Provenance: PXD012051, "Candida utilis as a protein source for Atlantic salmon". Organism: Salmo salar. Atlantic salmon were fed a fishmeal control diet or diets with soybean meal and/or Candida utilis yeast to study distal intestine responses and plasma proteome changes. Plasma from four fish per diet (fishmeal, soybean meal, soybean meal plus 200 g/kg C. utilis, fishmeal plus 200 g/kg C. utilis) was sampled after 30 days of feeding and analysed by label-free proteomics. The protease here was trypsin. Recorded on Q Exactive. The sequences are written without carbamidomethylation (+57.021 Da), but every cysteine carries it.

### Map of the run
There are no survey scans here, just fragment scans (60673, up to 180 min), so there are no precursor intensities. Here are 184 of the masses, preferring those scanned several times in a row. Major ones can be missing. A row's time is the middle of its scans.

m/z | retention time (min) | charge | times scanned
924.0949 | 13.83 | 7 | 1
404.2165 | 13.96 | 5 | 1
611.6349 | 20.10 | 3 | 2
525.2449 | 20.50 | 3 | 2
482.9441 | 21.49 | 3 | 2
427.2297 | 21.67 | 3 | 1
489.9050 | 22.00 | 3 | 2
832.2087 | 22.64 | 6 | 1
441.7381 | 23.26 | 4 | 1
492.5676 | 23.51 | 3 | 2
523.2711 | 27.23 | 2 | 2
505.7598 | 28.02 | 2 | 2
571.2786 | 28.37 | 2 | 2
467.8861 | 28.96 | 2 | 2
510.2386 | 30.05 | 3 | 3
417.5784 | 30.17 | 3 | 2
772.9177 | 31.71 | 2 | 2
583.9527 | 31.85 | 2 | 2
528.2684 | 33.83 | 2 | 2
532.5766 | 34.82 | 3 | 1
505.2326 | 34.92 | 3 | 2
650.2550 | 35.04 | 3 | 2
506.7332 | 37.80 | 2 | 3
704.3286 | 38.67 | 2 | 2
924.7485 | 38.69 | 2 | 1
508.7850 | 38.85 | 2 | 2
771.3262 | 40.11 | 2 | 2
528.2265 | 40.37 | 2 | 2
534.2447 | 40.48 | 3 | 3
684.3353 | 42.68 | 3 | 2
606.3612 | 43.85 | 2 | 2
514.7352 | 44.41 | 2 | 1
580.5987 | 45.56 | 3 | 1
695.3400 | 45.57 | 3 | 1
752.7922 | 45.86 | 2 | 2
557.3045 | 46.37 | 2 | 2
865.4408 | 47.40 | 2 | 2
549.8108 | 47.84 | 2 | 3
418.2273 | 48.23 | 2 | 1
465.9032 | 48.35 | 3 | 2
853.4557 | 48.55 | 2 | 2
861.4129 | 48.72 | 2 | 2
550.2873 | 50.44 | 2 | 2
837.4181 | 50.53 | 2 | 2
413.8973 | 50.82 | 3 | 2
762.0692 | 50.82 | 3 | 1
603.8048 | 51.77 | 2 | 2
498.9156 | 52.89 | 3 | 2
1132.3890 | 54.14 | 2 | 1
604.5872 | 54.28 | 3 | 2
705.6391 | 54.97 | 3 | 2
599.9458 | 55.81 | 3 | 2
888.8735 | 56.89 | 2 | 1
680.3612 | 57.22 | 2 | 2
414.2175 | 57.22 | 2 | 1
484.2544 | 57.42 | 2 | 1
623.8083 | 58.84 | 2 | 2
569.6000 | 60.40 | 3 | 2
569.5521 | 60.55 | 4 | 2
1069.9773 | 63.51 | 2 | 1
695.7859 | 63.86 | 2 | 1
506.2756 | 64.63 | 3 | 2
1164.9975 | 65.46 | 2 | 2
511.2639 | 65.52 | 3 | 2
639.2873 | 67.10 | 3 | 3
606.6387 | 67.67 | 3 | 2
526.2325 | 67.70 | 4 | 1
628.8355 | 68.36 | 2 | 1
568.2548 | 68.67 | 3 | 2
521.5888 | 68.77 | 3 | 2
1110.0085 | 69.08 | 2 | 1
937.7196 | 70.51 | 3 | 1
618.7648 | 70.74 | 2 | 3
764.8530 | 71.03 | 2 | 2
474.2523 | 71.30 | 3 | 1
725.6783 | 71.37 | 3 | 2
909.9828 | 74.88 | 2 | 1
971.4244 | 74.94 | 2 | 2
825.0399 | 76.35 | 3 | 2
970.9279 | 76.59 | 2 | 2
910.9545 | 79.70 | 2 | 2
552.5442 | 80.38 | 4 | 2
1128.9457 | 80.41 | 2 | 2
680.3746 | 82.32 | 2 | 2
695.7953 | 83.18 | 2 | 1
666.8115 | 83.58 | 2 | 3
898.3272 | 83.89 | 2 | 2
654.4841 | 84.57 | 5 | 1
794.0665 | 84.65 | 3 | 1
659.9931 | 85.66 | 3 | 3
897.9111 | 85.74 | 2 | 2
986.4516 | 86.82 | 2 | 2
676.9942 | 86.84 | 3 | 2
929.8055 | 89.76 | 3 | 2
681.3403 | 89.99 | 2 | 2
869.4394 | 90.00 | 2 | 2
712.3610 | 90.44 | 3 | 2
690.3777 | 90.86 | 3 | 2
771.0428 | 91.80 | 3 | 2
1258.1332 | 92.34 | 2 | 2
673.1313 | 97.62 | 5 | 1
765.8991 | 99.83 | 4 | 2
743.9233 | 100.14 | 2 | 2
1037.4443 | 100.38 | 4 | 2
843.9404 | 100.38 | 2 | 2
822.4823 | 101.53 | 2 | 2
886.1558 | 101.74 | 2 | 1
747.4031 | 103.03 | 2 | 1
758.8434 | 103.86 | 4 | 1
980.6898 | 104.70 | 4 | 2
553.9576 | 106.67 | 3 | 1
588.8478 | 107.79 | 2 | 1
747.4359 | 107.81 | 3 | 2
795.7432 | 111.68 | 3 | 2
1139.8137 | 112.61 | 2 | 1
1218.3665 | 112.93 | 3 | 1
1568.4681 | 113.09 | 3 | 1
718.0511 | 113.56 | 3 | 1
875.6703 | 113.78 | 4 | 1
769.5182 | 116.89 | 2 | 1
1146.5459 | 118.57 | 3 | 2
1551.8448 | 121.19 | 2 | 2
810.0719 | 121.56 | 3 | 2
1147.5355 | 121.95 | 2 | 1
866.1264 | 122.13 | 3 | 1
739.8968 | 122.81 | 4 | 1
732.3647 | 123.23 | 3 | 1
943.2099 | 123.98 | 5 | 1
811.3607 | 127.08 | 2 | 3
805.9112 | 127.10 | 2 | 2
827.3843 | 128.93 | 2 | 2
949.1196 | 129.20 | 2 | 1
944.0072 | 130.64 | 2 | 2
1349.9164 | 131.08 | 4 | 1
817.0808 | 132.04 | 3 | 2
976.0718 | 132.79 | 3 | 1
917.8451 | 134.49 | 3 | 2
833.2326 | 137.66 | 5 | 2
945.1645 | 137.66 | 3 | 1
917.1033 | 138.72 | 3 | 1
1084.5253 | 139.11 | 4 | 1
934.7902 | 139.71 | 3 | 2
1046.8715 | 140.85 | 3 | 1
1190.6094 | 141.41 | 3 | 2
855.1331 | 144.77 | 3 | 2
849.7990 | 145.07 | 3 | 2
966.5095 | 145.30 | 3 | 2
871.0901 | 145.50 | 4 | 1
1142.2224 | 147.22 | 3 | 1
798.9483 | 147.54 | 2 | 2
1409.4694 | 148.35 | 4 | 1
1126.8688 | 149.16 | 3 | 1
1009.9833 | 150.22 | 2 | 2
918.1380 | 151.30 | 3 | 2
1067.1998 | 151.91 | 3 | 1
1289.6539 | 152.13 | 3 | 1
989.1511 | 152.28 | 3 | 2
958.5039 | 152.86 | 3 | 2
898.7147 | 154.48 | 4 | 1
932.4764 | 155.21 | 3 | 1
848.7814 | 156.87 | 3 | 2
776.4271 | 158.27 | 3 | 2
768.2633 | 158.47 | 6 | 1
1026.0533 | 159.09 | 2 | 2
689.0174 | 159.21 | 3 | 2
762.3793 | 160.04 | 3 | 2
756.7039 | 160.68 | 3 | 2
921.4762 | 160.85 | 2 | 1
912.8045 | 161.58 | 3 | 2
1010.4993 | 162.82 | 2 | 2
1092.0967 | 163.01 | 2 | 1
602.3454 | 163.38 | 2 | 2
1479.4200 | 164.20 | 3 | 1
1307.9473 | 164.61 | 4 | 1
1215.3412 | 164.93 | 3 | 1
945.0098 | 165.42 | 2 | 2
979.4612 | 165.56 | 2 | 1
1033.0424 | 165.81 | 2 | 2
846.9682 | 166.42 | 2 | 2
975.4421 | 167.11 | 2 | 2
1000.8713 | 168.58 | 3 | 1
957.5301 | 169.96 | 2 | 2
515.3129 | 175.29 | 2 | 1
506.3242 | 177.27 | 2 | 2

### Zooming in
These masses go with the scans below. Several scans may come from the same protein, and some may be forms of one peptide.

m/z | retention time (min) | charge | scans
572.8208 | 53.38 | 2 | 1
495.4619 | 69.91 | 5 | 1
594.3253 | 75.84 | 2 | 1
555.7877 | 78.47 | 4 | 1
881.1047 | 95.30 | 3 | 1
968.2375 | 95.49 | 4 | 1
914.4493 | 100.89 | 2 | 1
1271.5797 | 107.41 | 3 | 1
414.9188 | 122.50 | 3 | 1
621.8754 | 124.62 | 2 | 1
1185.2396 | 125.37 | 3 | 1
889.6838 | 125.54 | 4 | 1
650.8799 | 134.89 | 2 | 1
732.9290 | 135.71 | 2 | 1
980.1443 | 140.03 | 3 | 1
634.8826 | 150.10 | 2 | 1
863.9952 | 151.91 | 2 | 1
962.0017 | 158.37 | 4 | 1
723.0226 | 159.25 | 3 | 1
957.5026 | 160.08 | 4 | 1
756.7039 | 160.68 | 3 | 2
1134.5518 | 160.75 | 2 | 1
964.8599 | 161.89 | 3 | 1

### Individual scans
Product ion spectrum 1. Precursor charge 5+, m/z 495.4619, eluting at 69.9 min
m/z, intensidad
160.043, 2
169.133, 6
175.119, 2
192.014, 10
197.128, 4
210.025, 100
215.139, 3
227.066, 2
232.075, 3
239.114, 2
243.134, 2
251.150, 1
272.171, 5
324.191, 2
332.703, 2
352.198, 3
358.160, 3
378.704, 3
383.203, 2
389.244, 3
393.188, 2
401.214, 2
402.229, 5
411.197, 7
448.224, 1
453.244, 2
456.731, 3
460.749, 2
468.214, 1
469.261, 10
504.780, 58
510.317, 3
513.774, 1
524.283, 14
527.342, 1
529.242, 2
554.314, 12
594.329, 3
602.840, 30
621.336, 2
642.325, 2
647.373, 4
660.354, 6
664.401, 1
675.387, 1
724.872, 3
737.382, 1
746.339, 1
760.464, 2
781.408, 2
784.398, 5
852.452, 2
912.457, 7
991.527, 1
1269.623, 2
What each peak is: 169.133 (internal PV-28), 175.119 (y1), 197.128 (internal PV), 215.139 (internal LE-28), 232.075 (internal AC), 239.114 (internal TH), 243.134 (internal LE), 251.150 (internal HI), 272.171 (y2), 324.191 (y5-17^2), 332.703 (y5^2), 352.198 (internal THI), 358.160 (internal LED), 383.203 (a4), 389.244 (y6^2), 393.188 (b4-18), 402.229 (y10^3), 411.197 (b4), 453.244 (internal TTHI), 456.731 (b8^2), 460.749 (y7-17^2), 469.261 (y7^2), 504.780 (y8^2), 510.317 (y4-17), 524.283 (b5), 527.342 (y4), 554.314 (y9^2), 594.329 (y10-17^2), 602.840 (y10^2), 621.336 (b6), 647.373 (y5-17), 660.354 (y11^2), 664.401 (y5), 724.872 (y12^2), 746.339 (internal PYQLED), 760.464 (y6-17), 784.398 (b7), 912.457 (b8), 991.527 (y8-17)
Call: ATTHIPYQLEDPVACLHVRPR (very strong, 99%)

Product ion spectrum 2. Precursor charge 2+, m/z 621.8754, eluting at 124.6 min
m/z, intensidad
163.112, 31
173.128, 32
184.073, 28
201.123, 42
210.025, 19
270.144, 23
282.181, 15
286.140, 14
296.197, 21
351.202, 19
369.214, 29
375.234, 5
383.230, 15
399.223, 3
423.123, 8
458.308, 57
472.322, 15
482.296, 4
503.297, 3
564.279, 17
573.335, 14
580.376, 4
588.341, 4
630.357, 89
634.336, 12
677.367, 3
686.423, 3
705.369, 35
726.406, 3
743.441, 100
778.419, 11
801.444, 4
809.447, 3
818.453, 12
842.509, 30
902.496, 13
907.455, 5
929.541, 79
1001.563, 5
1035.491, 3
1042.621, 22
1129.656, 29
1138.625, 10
What each peak is: 173.128 (a2), 201.123 (b2), 286.140 (internal LGD), 296.197 (b3-18), 383.230 (b4-18), 399.223 (internal LGDI), 458.308 (y4), 482.296 (b5-18), 573.335 (y5), 630.357 (y6), 743.441 (y7), 842.509 (y8), 929.541 (y9), 1042.621 (y10), 1129.656 (y11)
Call: ISLSVLGDILGR (very strong, 99%)

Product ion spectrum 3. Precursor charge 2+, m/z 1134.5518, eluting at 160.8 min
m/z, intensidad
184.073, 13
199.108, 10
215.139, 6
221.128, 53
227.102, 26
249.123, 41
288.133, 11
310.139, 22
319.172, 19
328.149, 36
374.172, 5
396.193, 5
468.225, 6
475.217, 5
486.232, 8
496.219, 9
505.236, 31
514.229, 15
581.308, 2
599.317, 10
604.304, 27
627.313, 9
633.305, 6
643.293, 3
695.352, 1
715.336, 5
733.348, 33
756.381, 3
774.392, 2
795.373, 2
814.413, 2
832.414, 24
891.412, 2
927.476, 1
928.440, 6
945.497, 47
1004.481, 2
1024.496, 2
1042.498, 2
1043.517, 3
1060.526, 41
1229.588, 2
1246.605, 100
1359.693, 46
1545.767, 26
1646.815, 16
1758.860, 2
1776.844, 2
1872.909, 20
What each peak is: 199.108 (internal PE-28), 221.128 (a2), 227.102 (internal PE), 249.123 (b2), 288.133 (internal TW), 310.139 (internal PET-18), 319.172 (y3), 328.149 (internal PET), 374.172 (internal FPE), 396.193 (b3), 475.217 (internal FPET), 505.236 (y5), 514.229 (internal PETW), 604.304 (y6), 627.313 (internal PETWI), 715.336 (y7-18), 733.348 (y7), 832.414 (y8), 928.440 (y16-17^2), 945.497 (y9), 1004.481 (b8-18), 1060.526 (y10), 1229.588 (y11-17), 1246.605 (y11), 1359.693 (y12), 1545.767 (y13), 1646.815 (y14), 1872.909 (y16)
Call: TFFPETWIWDLVEVGESGR (very strong, 99%)

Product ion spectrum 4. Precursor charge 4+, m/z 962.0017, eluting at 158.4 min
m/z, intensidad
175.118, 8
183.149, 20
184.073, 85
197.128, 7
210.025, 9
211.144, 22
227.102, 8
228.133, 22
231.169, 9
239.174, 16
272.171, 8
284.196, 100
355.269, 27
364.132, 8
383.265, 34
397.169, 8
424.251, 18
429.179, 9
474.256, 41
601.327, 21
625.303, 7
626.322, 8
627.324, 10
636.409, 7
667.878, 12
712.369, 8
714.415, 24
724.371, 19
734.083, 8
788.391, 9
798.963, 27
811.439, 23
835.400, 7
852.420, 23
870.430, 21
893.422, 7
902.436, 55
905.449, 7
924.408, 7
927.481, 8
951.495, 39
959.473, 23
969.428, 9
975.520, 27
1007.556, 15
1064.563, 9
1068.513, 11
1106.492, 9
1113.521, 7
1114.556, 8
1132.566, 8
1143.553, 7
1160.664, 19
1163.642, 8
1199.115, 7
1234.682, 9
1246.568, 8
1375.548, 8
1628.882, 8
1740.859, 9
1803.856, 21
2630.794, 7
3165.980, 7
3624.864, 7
What each peak is: 284.196 (b3), 355.269 (a4), 383.265 (b4), 424.251 (internal PVVQ), 429.179 (internal PEMA), 474.256 (y4), 625.303 (internal PEMAPV), 636.409 (internal PVVQVL), 811.439 (b8), 870.430 (y23^3), 893.422 (y16-18^2), 902.436 (y16^2), 969.428 (y8), 1007.556 (b10), 1106.492 (y9), 1234.682 (b12), 1803.856 (y16)
Call: LAVVPEMAPVVQVLVYSMLPSETVIAHSM[Oxidation]NFPTEK picked at isotope +2 (strong, 90%)

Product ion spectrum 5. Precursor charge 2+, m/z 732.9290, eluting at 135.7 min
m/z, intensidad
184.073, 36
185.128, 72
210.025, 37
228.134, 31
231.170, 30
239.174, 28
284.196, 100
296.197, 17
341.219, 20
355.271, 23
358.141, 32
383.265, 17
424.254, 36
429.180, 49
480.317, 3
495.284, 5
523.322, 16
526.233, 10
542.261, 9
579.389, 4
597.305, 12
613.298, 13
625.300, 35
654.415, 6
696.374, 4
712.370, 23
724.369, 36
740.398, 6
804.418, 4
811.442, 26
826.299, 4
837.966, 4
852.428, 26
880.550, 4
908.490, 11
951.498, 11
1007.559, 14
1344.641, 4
What each peak is: 185.128 (b2), 231.170 (y2), 284.196 (b3), 296.197 (internal VVP), 341.219 (y3-18), 355.271 (a4), 358.141 (internal PEM), 383.265 (b4), 424.254 (internal PVVQ), 429.180 (internal PEMA), 480.317 (b5), 523.322 (internal PVVQV), 526.233 (internal PEMAP), 625.300 (internal PEMAPV), 654.415 (y6), 740.398 (b7), 811.442 (b8), 908.490 (b9), 1007.559 (b10)
Call: LAVVPEMAPVVQVL (very strong, 99%)

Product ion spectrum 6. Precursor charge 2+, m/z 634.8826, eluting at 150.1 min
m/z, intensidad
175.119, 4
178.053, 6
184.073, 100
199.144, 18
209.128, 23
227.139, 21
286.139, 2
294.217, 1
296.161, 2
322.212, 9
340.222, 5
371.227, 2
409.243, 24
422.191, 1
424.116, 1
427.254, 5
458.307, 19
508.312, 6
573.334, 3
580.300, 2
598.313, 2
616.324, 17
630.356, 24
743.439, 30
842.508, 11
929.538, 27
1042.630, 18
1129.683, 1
Relative to scan 2, the neutral mass is about 26.01 Da heavier. The peaks in common include that scan's y4, y5, y6, y7, y8, y9 and y10. Shifted by that mass: that scan's b2 to 227.139.
What each peak is: 175.119 (y1), 199.144 (a2), 209.128 (b2-18), 227.139 (b2), 286.139 (internal LGD), 322.212 (b3-18), 340.222 (b3), 409.243 (b4-18), 427.254 (b4), 458.307 (y4), 508.312 (b5-18), 573.334 (y5), 630.356 (y6), 743.439 (y7), 842.508 (y8), 929.538 (y9), 1042.630 (y10)
Call: [Delta:H(2)C(2)]-ISLSVLGDILGR (strong, 85%) or something else (very weak, 15%)

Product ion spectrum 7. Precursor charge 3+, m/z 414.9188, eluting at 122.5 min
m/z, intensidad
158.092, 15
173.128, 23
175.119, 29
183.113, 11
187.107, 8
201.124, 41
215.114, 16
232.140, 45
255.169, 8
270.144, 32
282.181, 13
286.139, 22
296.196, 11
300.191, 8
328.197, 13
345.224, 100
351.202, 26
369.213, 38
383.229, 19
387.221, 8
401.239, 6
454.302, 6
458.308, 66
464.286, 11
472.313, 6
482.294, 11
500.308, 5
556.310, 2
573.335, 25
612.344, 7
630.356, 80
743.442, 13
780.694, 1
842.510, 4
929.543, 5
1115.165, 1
The same neutral mass as scan 2, at another charge, but 2 min earlier. The peaks in common include that scan's b2, y4, y5, y6, y7, y8 and y9.
What each peak is: 158.092 (y1-17), 173.128 (a2), 175.119 (y1), 183.113 (b2-18), 187.107 (internal SV), 201.124 (b2), 215.114 (y2-17), 232.140 (y2), 282.181 (internal LSV-18), 286.139 (internal LGD), 296.196 (b3-18), 300.191 (internal LSV), 328.197 (y3-17), 345.224 (y3), 383.229 (b4-18), 387.221 (internal SLSV), 401.239 (b4), 458.308 (y4), 472.313 (a5), 482.294 (b5-18), 500.308 (b5), 556.310 (y5-17), 573.335 (y5), 612.344 (y6-18), 630.356 (y6), 743.442 (y7), 842.510 (y8), 929.543 (y9)
Call: ISLSVLGDILGR (very strong, 99%)

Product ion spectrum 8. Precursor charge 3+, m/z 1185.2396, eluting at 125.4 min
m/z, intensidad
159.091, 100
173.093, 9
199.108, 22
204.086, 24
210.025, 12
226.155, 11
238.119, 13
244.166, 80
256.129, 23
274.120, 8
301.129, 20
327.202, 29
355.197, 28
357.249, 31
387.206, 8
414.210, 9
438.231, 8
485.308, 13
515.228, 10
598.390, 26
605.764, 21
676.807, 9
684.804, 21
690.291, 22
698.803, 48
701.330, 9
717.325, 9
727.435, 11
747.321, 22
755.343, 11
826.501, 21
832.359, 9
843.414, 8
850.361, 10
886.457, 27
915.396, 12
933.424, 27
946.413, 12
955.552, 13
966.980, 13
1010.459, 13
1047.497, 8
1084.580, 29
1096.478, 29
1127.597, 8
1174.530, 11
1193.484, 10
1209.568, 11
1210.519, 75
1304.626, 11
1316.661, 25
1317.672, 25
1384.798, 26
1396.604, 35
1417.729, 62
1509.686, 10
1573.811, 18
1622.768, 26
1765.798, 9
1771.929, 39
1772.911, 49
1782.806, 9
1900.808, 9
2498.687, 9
What each peak is: 159.091 (immonium W), 173.093 (a2), 199.108 (internal PT), 226.155 (y2-18), 238.119 (internal PTG-18), 244.166 (y2), 256.129 (internal PTG), 274.120 (internal LC), 301.129 (internal NW), 355.197 (internal PTGV), 357.249 (y3), 387.206 (internal LLC), 414.210 (internal NWL), 485.308 (y4), 598.390 (y5), 605.764 (b11^2), 690.291 (b12-17^2), 698.803 (b12^2), 727.435 (y6), 755.343 (b13^2), 826.501 (y7), 832.359 (b8), 886.457 (y16^2), 915.396 (b9-18), 933.424 (b9), 955.552 (y8), 1010.459 (b18-18^2), 1084.580 (y9), 1096.478 (b10), 1193.484 (b11-17), 1210.519 (b11), 1316.661 (y11), 1317.672 (y11 M+1), 1396.604 (b12), 1417.729 (y12), 1509.686 (b13), 1573.811 (y14), 1622.768 (b14), 1771.929 (y16), 1782.806 (b15)
Call: AEGTEKTDTYNWLLCPTGVTMTEEVELQLPK (very strong, 99%)

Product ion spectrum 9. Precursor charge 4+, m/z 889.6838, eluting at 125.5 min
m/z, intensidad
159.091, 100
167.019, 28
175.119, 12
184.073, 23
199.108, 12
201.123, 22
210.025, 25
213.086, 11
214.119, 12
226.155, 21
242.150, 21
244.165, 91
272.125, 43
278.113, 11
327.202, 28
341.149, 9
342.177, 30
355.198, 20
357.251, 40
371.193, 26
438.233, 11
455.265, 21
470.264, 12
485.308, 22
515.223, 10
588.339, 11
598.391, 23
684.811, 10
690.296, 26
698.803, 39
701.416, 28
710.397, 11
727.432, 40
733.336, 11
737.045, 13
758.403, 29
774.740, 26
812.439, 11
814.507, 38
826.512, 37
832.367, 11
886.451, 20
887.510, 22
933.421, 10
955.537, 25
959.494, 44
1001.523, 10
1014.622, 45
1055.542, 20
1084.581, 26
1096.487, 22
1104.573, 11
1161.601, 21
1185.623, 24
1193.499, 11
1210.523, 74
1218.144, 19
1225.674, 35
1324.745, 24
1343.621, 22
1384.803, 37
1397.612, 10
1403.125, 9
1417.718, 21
What each peak is: 159.091 (immonium W), 199.108 (internal PT), 201.123 (internal VT), 226.155 (y2-18), 242.150 (internal LQ), 244.165 (y2), 278.113 (internal YN), 341.149 (b4-18), 355.198 (internal PTGV), 357.251 (y3), 371.193 (internal ELQ), 470.264 (internal VELQ), 485.308 (y4), 598.391 (y5), 690.296 (b12-17^2), 698.803 (b12^2), 710.397 (y6-17), 727.432 (y6), 826.512 (y7), 832.367 (b8), 886.451 (y16^2), 933.421 (b9), 955.537 (y8), 1084.581 (y9), 1096.487 (b10), 1185.623 (y10), 1193.499 (b11-17), 1210.523 (b11), 1417.718 (y12)
Call: AEGTEKTDTYNWLLCPTGVTMTEEVELQLPK picked at isotope +2 (very strong, 99%)

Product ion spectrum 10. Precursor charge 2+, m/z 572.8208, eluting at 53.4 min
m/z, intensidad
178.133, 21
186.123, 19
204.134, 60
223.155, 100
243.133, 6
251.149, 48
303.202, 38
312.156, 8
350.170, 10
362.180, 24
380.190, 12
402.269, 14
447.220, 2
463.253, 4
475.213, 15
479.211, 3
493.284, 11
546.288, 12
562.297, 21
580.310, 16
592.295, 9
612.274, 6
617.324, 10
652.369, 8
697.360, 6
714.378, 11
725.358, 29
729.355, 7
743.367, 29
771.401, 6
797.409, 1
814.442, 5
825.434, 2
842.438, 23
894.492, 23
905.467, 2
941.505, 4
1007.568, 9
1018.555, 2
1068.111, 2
What each peak is: 186.123 (y2-18), 204.134 (y2), 223.155 (a2), 243.133 (internal IE), 251.149 (b2), 303.202 (y3), 350.170 (internal SYV), 362.180 (b3-18), 380.190 (b3), 402.269 (y4), 463.253 (internal LSYV), 493.284 (b4), 562.297 (b5-18), 580.310 (b5), 652.369 (y6), 725.358 (b6-18), 743.367 (b6), 814.442 (a7), 842.438 (b7), 894.492 (y8), 941.505 (b8), 1007.568 (y9)
Call: HIELSYVVGK (very strong, 99%)

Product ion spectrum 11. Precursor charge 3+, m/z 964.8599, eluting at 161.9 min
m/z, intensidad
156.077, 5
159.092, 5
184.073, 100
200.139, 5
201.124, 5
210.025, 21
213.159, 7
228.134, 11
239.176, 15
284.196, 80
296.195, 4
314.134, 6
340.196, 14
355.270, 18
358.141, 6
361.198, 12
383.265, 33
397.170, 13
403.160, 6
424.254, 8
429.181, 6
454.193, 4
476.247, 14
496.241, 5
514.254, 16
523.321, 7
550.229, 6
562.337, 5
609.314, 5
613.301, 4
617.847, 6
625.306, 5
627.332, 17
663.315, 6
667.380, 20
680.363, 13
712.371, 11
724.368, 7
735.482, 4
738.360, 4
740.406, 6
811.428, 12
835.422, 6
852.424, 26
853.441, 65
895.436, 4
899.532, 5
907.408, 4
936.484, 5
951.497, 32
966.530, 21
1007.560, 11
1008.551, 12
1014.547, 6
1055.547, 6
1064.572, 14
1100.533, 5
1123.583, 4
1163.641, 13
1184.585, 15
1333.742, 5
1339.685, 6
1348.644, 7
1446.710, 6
Relative to scan 5, this peptide measures about 1427.71 Da heavier. Recurring here: that scan's b3, b4, b7, b8 and b10.
What each peak is: 156.077 (y1), 284.196 (b3), 296.195 (internal VVP), 314.134 (internal PSE), 340.196 (y3), 355.270 (a4), 358.141 (internal PEM), 383.265 (b4), 424.254 (internal PVVQ), 429.181 (internal PEMA), 523.321 (internal PVVQV), 627.332 (internal PSETVI), 740.406 (b7), 811.428 (b8), 835.422 (y8-18), 853.441 (y8), 966.530 (y9), 1007.560 (b10), 1184.585 (y11), 1333.742 (b13), 1446.710 (y13)
Call: LAVVPEMAPVVQVLVYSMLPSETVIAH (strong, 90%)

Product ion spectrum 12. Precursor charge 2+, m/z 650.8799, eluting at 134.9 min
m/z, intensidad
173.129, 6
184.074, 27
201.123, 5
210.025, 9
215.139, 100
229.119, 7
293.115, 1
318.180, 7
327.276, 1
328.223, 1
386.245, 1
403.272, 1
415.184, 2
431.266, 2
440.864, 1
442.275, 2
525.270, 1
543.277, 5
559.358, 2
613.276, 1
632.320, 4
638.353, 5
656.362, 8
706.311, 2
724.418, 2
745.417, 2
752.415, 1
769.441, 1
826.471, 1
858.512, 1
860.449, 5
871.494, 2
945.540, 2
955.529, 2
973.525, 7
What each peak is: 201.123 (a2), 215.139 (y2), 229.119 (b2), 318.180 (internal IFG), 328.223 (y3), 415.184 (b4), 431.266 (internal IFGL), 525.270 (b5-18), 543.277 (b5), 638.353 (b6-18), 656.362 (b6), 860.449 (b8), 955.529 (b9-18)
Call: LDADKIFGLLPV (very strong, 99%)

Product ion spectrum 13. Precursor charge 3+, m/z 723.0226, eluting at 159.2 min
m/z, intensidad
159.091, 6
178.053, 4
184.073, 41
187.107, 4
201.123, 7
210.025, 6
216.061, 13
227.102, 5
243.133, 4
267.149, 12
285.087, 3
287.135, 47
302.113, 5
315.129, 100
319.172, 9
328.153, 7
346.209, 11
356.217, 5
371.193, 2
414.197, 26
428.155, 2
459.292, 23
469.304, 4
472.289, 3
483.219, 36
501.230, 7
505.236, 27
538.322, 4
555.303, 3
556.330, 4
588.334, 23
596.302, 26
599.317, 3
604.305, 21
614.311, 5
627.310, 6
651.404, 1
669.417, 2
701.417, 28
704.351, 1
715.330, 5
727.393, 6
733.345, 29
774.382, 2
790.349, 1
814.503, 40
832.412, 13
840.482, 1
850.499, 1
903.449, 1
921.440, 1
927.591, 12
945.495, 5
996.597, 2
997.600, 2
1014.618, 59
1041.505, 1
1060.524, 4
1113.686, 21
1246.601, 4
Compared with scan 3, this peptide measures about 101.04 Da lighter. The peaks in common include scan 3's y3, y5, y6, y7, y8, y9, y10 and y11.
What each peak is: 159.091 (immonium W), 267.149 (a2), 319.172 (y3), 505.236 (y5), 604.305 (y6), 715.330 (y7-18), 733.345 (y7), 790.349 (b6-18), 832.412 (y8), 921.440 (b7), 945.495 (y9), 1060.524 (y10), 1246.601 (y11)
Call: FFPETWIWDLVEVGESGR (strong, 90%)

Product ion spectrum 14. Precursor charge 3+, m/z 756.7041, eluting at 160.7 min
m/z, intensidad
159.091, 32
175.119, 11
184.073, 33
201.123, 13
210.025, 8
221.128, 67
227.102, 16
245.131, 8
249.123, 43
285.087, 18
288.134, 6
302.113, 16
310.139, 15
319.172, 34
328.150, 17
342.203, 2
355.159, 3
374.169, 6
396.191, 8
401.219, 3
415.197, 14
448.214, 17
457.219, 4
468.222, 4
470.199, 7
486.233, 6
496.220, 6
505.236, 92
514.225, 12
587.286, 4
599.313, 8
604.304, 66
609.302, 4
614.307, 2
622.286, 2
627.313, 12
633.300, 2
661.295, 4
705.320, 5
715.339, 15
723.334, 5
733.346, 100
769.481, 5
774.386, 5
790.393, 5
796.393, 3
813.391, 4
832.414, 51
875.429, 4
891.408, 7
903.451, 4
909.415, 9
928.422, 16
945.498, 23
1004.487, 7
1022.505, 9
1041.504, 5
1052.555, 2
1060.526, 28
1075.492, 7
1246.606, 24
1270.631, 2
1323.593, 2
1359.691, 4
Same neutral mass as scan 3, in a different charge state and at about the same time. Recurring here: that scan's y5, y6, y7, y8, y9, y10, y11 and y12.
What each peak is: 159.091 (immonium W), 175.119 (y1), 221.128 (a2), 227.102 (internal PE), 249.123 (b2), 288.134 (internal TW), 302.113 (internal WD), 310.139 (internal PET-18), 319.172 (y3), 328.150 (internal PET), 342.203 (internal LVE), 374.169 (internal FPE), 396.191 (b3), 401.219 (internal TWI), 415.197 (internal IWD), 448.214 (y4), 505.236 (y5), 514.225 (internal PETW), 604.304 (y6), 622.286 (b5), 627.313 (internal PETWI), 705.320 (b6-18), 715.339 (y7-18), 723.334 (b6), 733.346 (y7), 813.391 (internal PETWIW), 832.414 (y8), 891.408 (b7-18), 909.415 (b7), 945.498 (y9), 1004.487 (b8-18), 1022.505 (b8), 1060.526 (y10), 1246.606 (y11), 1323.593 (b10), 1359.691 (y12)
Call: TFFPETWIWDLVEVGESGR (very strong, 99%)

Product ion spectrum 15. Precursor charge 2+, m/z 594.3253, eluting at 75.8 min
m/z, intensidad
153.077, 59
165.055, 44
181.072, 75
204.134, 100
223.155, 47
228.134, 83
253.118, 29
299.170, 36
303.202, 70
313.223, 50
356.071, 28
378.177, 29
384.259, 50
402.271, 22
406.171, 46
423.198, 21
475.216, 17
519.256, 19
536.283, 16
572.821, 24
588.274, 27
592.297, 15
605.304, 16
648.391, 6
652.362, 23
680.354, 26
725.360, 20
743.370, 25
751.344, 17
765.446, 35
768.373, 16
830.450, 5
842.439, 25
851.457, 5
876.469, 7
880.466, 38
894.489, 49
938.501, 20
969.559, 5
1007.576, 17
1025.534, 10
Compared with scan 10, this peptide measures about 43.01 Da heavier. Shared peaks include scan 10's y2, y3, y4, y6, y8 and y9. Moved by the same mass: scan 10's b3 to 423.198, b4 to 536.283.
What each peak is: 153.077 (a1), 181.072 (b1), 204.134 (y2), 303.202 (y3), 384.259 (y4-18), 402.271 (y4), 423.198 (b3), 536.283 (b4), 605.304 (b5-18), 652.362 (y6), 765.446 (y7), 768.373 (b6-18), 894.489 (y8), 1007.576 (y9)
Call: [Carbamyl]-HIELSYVVGK (strong, 90%)

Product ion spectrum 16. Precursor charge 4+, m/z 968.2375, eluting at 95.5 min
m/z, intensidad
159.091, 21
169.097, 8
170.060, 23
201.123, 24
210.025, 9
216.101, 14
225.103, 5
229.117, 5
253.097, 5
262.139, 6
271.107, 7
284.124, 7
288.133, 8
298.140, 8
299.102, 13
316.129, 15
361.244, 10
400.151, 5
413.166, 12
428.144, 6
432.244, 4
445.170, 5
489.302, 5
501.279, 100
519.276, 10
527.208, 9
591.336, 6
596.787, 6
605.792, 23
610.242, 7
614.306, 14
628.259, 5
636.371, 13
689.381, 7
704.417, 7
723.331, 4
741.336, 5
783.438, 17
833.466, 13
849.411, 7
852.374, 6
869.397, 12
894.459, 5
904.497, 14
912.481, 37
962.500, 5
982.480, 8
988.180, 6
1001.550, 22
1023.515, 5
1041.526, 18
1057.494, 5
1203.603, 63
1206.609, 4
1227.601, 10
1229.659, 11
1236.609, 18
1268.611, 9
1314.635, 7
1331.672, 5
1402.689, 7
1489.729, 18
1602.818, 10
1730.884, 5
What each peak is: 262.139 (y2), 284.124 (internal PGE), 413.166 (internal PGEE), 432.244 (y4), 519.276 (y5), 689.381 (y7), 849.411 (y8), 962.500 (y9), 1203.603 (y12), 1227.601 (y24-18^2), 1236.609 (y24^2), 1314.635 (y13-17), 1331.672 (y13), 1402.689 (y14), 1489.729 (y15), 1602.818 (y16), 1730.884 (y17)
Call: HKVSVEFSPSKAVPGEEN[Deamidated]TLQLSAQPGSLCGLSAVDK picked at isotope +2 (moderate, 75%) or HKVSVEFSPSKAVPGEENTLQ[Deamidated]LSAQPGSLCGLSAVDK picked at isotope +2 (very weak, 5%) or HKVSVEFSPSKAVPGEENTLQLSAQPGSLCGLSAVDK picked at isotope +3 (very weak, 5%)

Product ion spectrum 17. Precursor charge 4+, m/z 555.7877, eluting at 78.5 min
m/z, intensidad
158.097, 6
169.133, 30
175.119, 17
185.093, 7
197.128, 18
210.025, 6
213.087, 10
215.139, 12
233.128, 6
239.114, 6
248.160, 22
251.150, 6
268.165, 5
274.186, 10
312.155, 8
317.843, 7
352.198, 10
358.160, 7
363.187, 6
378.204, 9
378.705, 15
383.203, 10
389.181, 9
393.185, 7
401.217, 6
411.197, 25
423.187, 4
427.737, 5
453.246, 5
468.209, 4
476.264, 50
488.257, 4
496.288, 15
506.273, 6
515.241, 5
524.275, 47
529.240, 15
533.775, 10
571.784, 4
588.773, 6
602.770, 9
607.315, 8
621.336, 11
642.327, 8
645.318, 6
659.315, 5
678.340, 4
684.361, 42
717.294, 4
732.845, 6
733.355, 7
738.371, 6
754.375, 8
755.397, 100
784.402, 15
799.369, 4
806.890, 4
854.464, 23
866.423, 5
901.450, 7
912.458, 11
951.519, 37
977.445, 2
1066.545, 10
Against scan 1, this peptide measures about 253.15 Da lighter. Shared peaks include scan 1's b4, b5, b6, b7, b8 and y1. Moved by the same mass, divided by the ion's charge: scan 1's y4 to 274.186 (y2 here), y8^2 to 378.204 (y6^2 here), y9^2 to 427.737 (y7^2 here), y10^2 to 476.264 (y8^2 here), y10^3 to 317.843 (y8^3 here).
What each peak is: 169.133 (internal PV-28), 175.119 (y1), 185.093 (internal DP-28), 197.128 (internal PV), 213.087 (internal DP), 239.114 (internal TH), 251.150 (internal HI), 268.165 (internal PVA), 274.186 (y2), 312.155 (internal DPV), 317.843 (y8^3), 352.198 (internal THI), 358.160 (internal LED), 378.204 (y6^2), 383.203 (a4), 389.181 (internal PYQ), 393.185 (b4-18), 411.197 (b4), 427.737 (y7^2), 453.246 (internal TTHI), 476.264 (y8^2), 496.288 (a5), 506.273 (b5-18), 524.275 (b5), 533.775 (y9^2), 621.336 (b6), 678.340 (internal PVACLH), 684.361 (y5), 738.371 (y6-17), 755.397 (y6), 784.402 (b7), 854.464 (y7), 912.458 (b8), 951.519 (y8), 1066.545 (y9)
Call: ATTHIPYQLEDPVACLHVR (very strong, 99%)

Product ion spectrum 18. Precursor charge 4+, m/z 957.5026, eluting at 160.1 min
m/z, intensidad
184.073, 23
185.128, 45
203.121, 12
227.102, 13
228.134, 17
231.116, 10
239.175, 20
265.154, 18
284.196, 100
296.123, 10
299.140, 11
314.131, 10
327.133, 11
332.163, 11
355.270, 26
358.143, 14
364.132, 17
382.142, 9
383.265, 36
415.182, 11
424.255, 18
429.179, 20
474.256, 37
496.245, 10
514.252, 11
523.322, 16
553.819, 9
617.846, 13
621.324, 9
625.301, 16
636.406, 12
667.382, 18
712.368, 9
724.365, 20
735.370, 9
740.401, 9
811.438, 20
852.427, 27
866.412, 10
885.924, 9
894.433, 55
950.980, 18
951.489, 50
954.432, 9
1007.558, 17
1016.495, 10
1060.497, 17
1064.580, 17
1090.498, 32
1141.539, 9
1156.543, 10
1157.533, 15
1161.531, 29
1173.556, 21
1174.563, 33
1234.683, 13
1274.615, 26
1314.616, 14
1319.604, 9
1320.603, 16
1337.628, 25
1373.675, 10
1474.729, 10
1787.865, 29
Against scan 11, the neutral mass is about 934.42 Da heavier. The peaks in common include that scan's b3, b4, b7, b8 and b10. Moved by the same mass: that scan's y1 to 1090.498 (y9 here), y3 to 1274.615 (y11 here), y8 to 1787.865 (y16 here).
What each peak is: 185.128 (b2), 227.102 (internal PE), 228.134 (internal VQ), 284.196 (b3), 332.163 (internal SML), 355.270 (a4), 358.143 (internal PEM), 364.132 (internal YSM-18), 382.142 (internal YSM), 383.265 (b4), 415.182 (internal PSET), 424.255 (internal PVVQ), 429.179 (internal PEMA), 474.256 (y4), 514.252 (internal PSETV), 523.322 (internal PVVQV), 621.324 (y5), 625.301 (internal PEMAPV), 636.406 (internal PVVQVL), 735.370 (y6), 740.401 (b7), 811.438 (b8), 866.412 (y7), 885.924 (y16-17^2), 894.433 (y16^2), 950.980 (y17^2), 1007.558 (b10), 1016.495 (y18^2), 1090.498 (y9), 1141.539 (y20^2), 1161.531 (y10), 1234.683 (b12), 1274.615 (y11), 1373.675 (y12), 1474.729 (y13), 1787.865 (y16)
Call: LAVVPEMAPVVQVLVYSMLPSETVIAHSMNFPTEK (very strong, 99%)

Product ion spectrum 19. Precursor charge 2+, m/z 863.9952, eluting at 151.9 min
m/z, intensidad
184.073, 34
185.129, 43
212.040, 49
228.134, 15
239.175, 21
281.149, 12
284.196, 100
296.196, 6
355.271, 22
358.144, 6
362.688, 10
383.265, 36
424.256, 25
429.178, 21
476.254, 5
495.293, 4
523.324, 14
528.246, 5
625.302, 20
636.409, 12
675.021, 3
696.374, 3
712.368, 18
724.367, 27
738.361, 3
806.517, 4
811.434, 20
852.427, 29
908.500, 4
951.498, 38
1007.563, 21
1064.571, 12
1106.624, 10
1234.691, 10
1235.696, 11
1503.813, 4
Relative to scan 5, the neutral mass is about 262.13 Da heavier. Recurring here: that scan's b2, b3, b4, b8, b9 and b10.
What each peak is: 185.129 (b2), 281.149 (y2), 284.196 (b3), 296.196 (internal VVP), 355.271 (a4), 358.144 (internal PEM), 383.265 (b4), 424.256 (internal PVVQ), 429.178 (internal PEMA), 523.324 (internal PVVQV), 625.302 (internal PEMAPV), 636.409 (internal PVVQVL), 811.434 (b8), 908.500 (b9), 1007.563 (b10), 1106.624 (b11), 1234.691 (b12), 1235.696 (b12 M+1)
Call: LAVVPEMAPVVQVLVY (very strong, 99%)

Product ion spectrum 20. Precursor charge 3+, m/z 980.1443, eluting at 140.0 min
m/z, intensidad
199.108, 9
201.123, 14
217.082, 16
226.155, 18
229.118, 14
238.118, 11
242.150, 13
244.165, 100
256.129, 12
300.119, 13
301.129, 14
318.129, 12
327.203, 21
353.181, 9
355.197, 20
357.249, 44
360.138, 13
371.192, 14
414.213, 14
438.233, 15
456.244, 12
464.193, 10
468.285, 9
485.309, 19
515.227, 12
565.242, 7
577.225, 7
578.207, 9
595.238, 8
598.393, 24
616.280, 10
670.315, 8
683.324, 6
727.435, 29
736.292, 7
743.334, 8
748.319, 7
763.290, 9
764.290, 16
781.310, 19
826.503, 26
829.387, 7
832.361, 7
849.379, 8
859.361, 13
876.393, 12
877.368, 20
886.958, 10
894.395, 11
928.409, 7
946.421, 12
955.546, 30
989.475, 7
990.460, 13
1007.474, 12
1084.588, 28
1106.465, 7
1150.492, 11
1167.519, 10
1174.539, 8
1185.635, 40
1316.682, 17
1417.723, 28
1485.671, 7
Compared with scan 8, the neutral mass is about 615.29 Da lighter. The peaks in common include that scan's y4, y5, y6, y7, y8, y9, y11 and y12. Moved by the same mass: that scan's b9 to 318.129 (b3 here), b11 to 595.238 (b5 here), b12 to 781.310 (b6 here), b13 to 894.395 (b7 here), b14 to 1007.474 (b8 here).
What each peak is: 199.108 (internal PT), 201.123 (internal VT), 217.082 (b2), 226.155 (y2-18), 229.118 (internal EV), 238.118 (internal PTG-18), 242.150 (internal LQ), 244.165 (y2), 256.129 (internal PTG), 300.119 (b3-18), 301.129 (internal NW), 318.129 (b3), 353.181 (internal ELQ-18), 355.197 (internal PTGV), 357.249 (y3), 360.138 (internal TEE), 371.192 (internal ELQ), 414.213 (internal NWL), 456.244 (internal PTGVT), 464.193 (internal YNW), 468.285 (y4-17), 485.309 (y4), 565.242 (internal TYNW), 577.225 (b5-18), 578.207 (b5-17), 595.238 (b5), 598.393 (y5), 727.435 (y6), 764.290 (b6-17), 781.310 (b6), 826.503 (y7), 876.393 (b7-18), 877.368 (b7-17), 894.395 (b7), 955.546 (y8), 989.475 (b8-18), 990.460 (b8-17), 1007.474 (b8), 1084.588 (y9), 1150.492 (b9-17), 1167.519 (b9), 1185.635 (y10), 1316.682 (y11), 1417.723 (y12)
Call: TDTYNWLLCPTGVTMTEEVELQLPK (very strong, 99%)

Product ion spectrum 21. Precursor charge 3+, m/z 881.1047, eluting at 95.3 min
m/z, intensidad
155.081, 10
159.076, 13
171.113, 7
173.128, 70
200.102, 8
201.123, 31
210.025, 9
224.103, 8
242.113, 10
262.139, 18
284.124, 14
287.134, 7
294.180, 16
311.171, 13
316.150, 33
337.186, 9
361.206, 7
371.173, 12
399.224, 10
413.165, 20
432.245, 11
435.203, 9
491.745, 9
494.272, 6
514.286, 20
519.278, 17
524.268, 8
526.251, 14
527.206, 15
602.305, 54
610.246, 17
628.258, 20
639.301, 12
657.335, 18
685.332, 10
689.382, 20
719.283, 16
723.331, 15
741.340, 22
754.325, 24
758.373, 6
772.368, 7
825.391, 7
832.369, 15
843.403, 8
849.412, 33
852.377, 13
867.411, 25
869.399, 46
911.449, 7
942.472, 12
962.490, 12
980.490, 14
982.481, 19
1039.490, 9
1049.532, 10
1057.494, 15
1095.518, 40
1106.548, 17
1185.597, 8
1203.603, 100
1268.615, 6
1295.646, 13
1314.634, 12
What each peak is: 171.113 (b2), 224.103 (internal PGS-18), 242.113 (internal PGS), 262.139 (y2), 284.124 (internal PGE), 287.134 (internal SAQ), 361.206 (y3), 413.165 (internal PGEE), 432.245 (y4), 519.278 (y5), 527.206 (internal PGEEN), 602.305 (y12^2), 628.258 (internal PGEENT), 657.335 (y13-18^2), 689.382 (y7), 849.412 (y8), 911.449 (b9), 962.490 (y9), 1049.532 (y10), 1106.548 (y11), 1185.597 (y12-18), 1203.603 (y12), 1314.634 (y13-17)
Call: AVPGEENTLQLSAQPGSLCGLSAVDK (strong, 90%)

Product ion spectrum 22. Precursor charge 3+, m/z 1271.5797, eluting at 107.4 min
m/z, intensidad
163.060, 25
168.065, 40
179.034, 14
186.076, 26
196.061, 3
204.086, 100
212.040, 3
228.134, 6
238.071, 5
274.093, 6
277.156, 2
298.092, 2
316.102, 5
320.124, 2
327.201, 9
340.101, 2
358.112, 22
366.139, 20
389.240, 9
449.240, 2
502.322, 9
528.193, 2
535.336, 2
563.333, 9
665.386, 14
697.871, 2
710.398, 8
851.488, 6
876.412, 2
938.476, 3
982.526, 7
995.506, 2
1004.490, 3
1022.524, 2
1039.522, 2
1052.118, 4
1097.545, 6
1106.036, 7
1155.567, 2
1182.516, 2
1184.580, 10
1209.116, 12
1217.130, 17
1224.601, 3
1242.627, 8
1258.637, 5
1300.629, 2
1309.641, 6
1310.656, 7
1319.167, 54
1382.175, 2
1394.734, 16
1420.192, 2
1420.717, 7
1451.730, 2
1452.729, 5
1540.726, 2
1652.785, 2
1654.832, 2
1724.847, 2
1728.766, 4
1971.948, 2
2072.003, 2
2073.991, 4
What each peak is: 168.065 (HexNAc-2H2O), 186.076 (HexNAc-H2O), 204.086 (HexNAc), 228.134 (b2), 277.156 (internal YL), 327.201 (b3), 366.139 (HexHexNAc), 389.240 (y3), 502.322 (y4), 528.193 (Hex2HexNAc), 535.336 (a5), 563.333 (b5), 665.386 (y5), 697.871 (y12^2), 710.398 (b6), 851.488 (y7), 876.412 (b16-17^2), 938.476 (b8), 982.526 (y8), 995.506 (y17-18^2), 1004.490 (y17^2), 1022.524 (b9-17), 1039.522 (b9), 1097.545 (y9), 1184.580 (y10), 1217.130 (Y0^2), 1394.734 (y12), 1420.192 (Y2^2), 1451.730 (b13), 1452.729 (b13 M+1), 1652.785 (b15-17)
Call: INVVHFN[Glycan:HexNAc2Hex6]NTPISDMSVYLLEK picked at isotope +1 (strong, 90%)

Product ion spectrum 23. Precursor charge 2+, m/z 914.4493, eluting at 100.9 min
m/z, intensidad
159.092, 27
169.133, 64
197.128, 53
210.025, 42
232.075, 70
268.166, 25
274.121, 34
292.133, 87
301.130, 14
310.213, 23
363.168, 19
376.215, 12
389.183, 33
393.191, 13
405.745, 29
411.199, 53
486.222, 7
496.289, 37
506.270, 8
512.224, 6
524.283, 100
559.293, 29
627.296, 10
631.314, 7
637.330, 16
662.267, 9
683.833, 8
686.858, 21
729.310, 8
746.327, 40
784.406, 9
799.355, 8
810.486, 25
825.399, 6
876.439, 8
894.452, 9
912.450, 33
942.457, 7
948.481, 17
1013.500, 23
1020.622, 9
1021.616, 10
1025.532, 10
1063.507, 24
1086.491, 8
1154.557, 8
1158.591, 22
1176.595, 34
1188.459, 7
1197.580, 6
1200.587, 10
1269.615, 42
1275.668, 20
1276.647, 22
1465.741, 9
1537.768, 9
Against scan 17, the neutral mass is about 392.24 Da lighter. Shared peaks include scan 17's b4, b5, b7 and b8. Moved by the same mass: that scan's y6 to 363.168 (y3 here), y8 to 559.293 (y5 here).
What each peak is: 268.166 (internal PVA), 274.121 (y2-18), 292.133 (y2), 363.168 (y3), 389.183 (internal PYQ), 393.191 (b4-18), 411.199 (b4), 486.222 (internal QLED), 496.289 (a5), 506.270 (b5-18), 524.283 (b5), 559.293 (y5), 683.833 (b12^2), 784.406 (b7), 894.452 (b8-18), 912.450 (b8), 1025.532 (b9), 1269.615 (b11), 1465.741 (b13)
Call: ATTHIPYQLEDPVACL (very strong, 99%)

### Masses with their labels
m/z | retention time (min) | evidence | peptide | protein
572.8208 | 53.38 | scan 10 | HIELSYVVGK | Alpha-2-macroglobulin (A0A1S3NRT6)
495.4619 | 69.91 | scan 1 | ATTHIPYQLEDPVACLHVRPR | Alpha-2-macroglobulin (A0A1S3NRT6)
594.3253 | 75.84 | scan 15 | [Carbamyl]-HIELSYVVGK | Alpha-2-macroglobulin (A0A1S3NRT6)
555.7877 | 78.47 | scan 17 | ATTHIPYQLEDPVACLHVR | Alpha-2-macroglobulin (A0A1S3NRT6)
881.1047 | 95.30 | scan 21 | AVPGEENTLQLSAQPGSLCGLSAVDK | Alpha-2-macroglobulin (A0A1S3NRT6)
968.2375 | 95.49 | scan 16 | HKVSVEFSPSKAVPGEEN[Deamidated]TLQLSAQPGSLCGLSAVDK picked at isotope +2 (uncertain) | Alpha-2-macroglobulin (A0A1S3NRT6)
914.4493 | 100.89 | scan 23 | ATTHIPYQLEDPVACL | Alpha-2-macroglobulin (A0A1S3NRT6)
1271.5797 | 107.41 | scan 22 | INVVHFN[Glycan:HexNAc2Hex6]NTPISDMSVYLLEK picked at isotope +1 | Alpha-2-macroglobulin (A0A1S3NRT6)
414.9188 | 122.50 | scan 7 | ISLSVLGDILGR | Alpha-2-macroglobulin (A0A1S3NRT6)
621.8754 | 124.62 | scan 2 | ISLSVLGDILGR | Alpha-2-macroglobulin (A0A1S3NRT6)
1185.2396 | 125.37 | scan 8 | AEGTEKTDTYNWLLCPTGVTMTEEVELQLPK | Alpha-2-macroglobulin (A0A1S3NRT6)
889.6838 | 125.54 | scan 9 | AEGTEKTDTYNWLLCPTGVTMTEEVELQLPK picked at isotope +2 | Alpha-2-macroglobulin (A0A1S3NRT6)
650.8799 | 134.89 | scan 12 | LDADKIFGLLPV | Alpha-2-macroglobulin (A0A1S3NRT6)
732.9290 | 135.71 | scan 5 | LAVVPEMAPVVQVL | Alpha-2-macroglobulin (A0A1S3NRT6)
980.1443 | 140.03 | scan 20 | TDTYNWLLCPTGVTMTEEVELQLPK | Alpha-2-macroglobulin (A0A1S3NRT6)
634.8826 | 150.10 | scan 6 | [Delta:H(2)C(2)]-ISLSVLGDILGR | Alpha-2-macroglobulin (A0A1S3NRT6)
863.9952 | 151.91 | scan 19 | LAVVPEMAPVVQVLVY | Alpha-2-macroglobulin (A0A1S3NRT6)
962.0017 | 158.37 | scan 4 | LAVVPEMAPVVQVLVYSMLPSETVIAHSM[Oxidation]NFPTEK picked at isotope +2 | Alpha-2-macroglobulin (A0A1S3NRT6)
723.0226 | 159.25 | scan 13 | FFPETWIWDLVEVGESGR | Alpha-2-macroglobulin (A0A1S3NRT6)
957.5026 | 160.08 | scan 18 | LAVVPEMAPVVQVLVYSMLPSETVIAHSMNFPTEK | Alpha-2-macroglobulin (A0A1S3NRT6)
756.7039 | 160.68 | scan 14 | TFFPETWIWDLVEVGESGR | Alpha-2-macroglobulin (A0A1S3NRT6)
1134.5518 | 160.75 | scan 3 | TFFPETWIWDLVEVGESGR | Alpha-2-macroglobulin (A0A1S3NRT6)
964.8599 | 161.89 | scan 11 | LAVVPEMAPVVQVLVYSMLPSETVIAH | Alpha-2-macroglobulin (A0A1S3NRT6)

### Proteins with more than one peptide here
- Scans 1, 2, 3, 4, 5, 6, 7, 8, 9, 10, 11, 12, 13, 14, 15, 16, 17, 18, 19, 20, 21, 22 and 23: 17 peptides of Alpha-2-macroglobulin (LOC106580921, A0A1S3NRT6). These scans cover residues 349-358, 378-398, 544-578, 582-618, 629-640, 642-662, 749-767, 922-952 and 961-972 of its 1461 residues.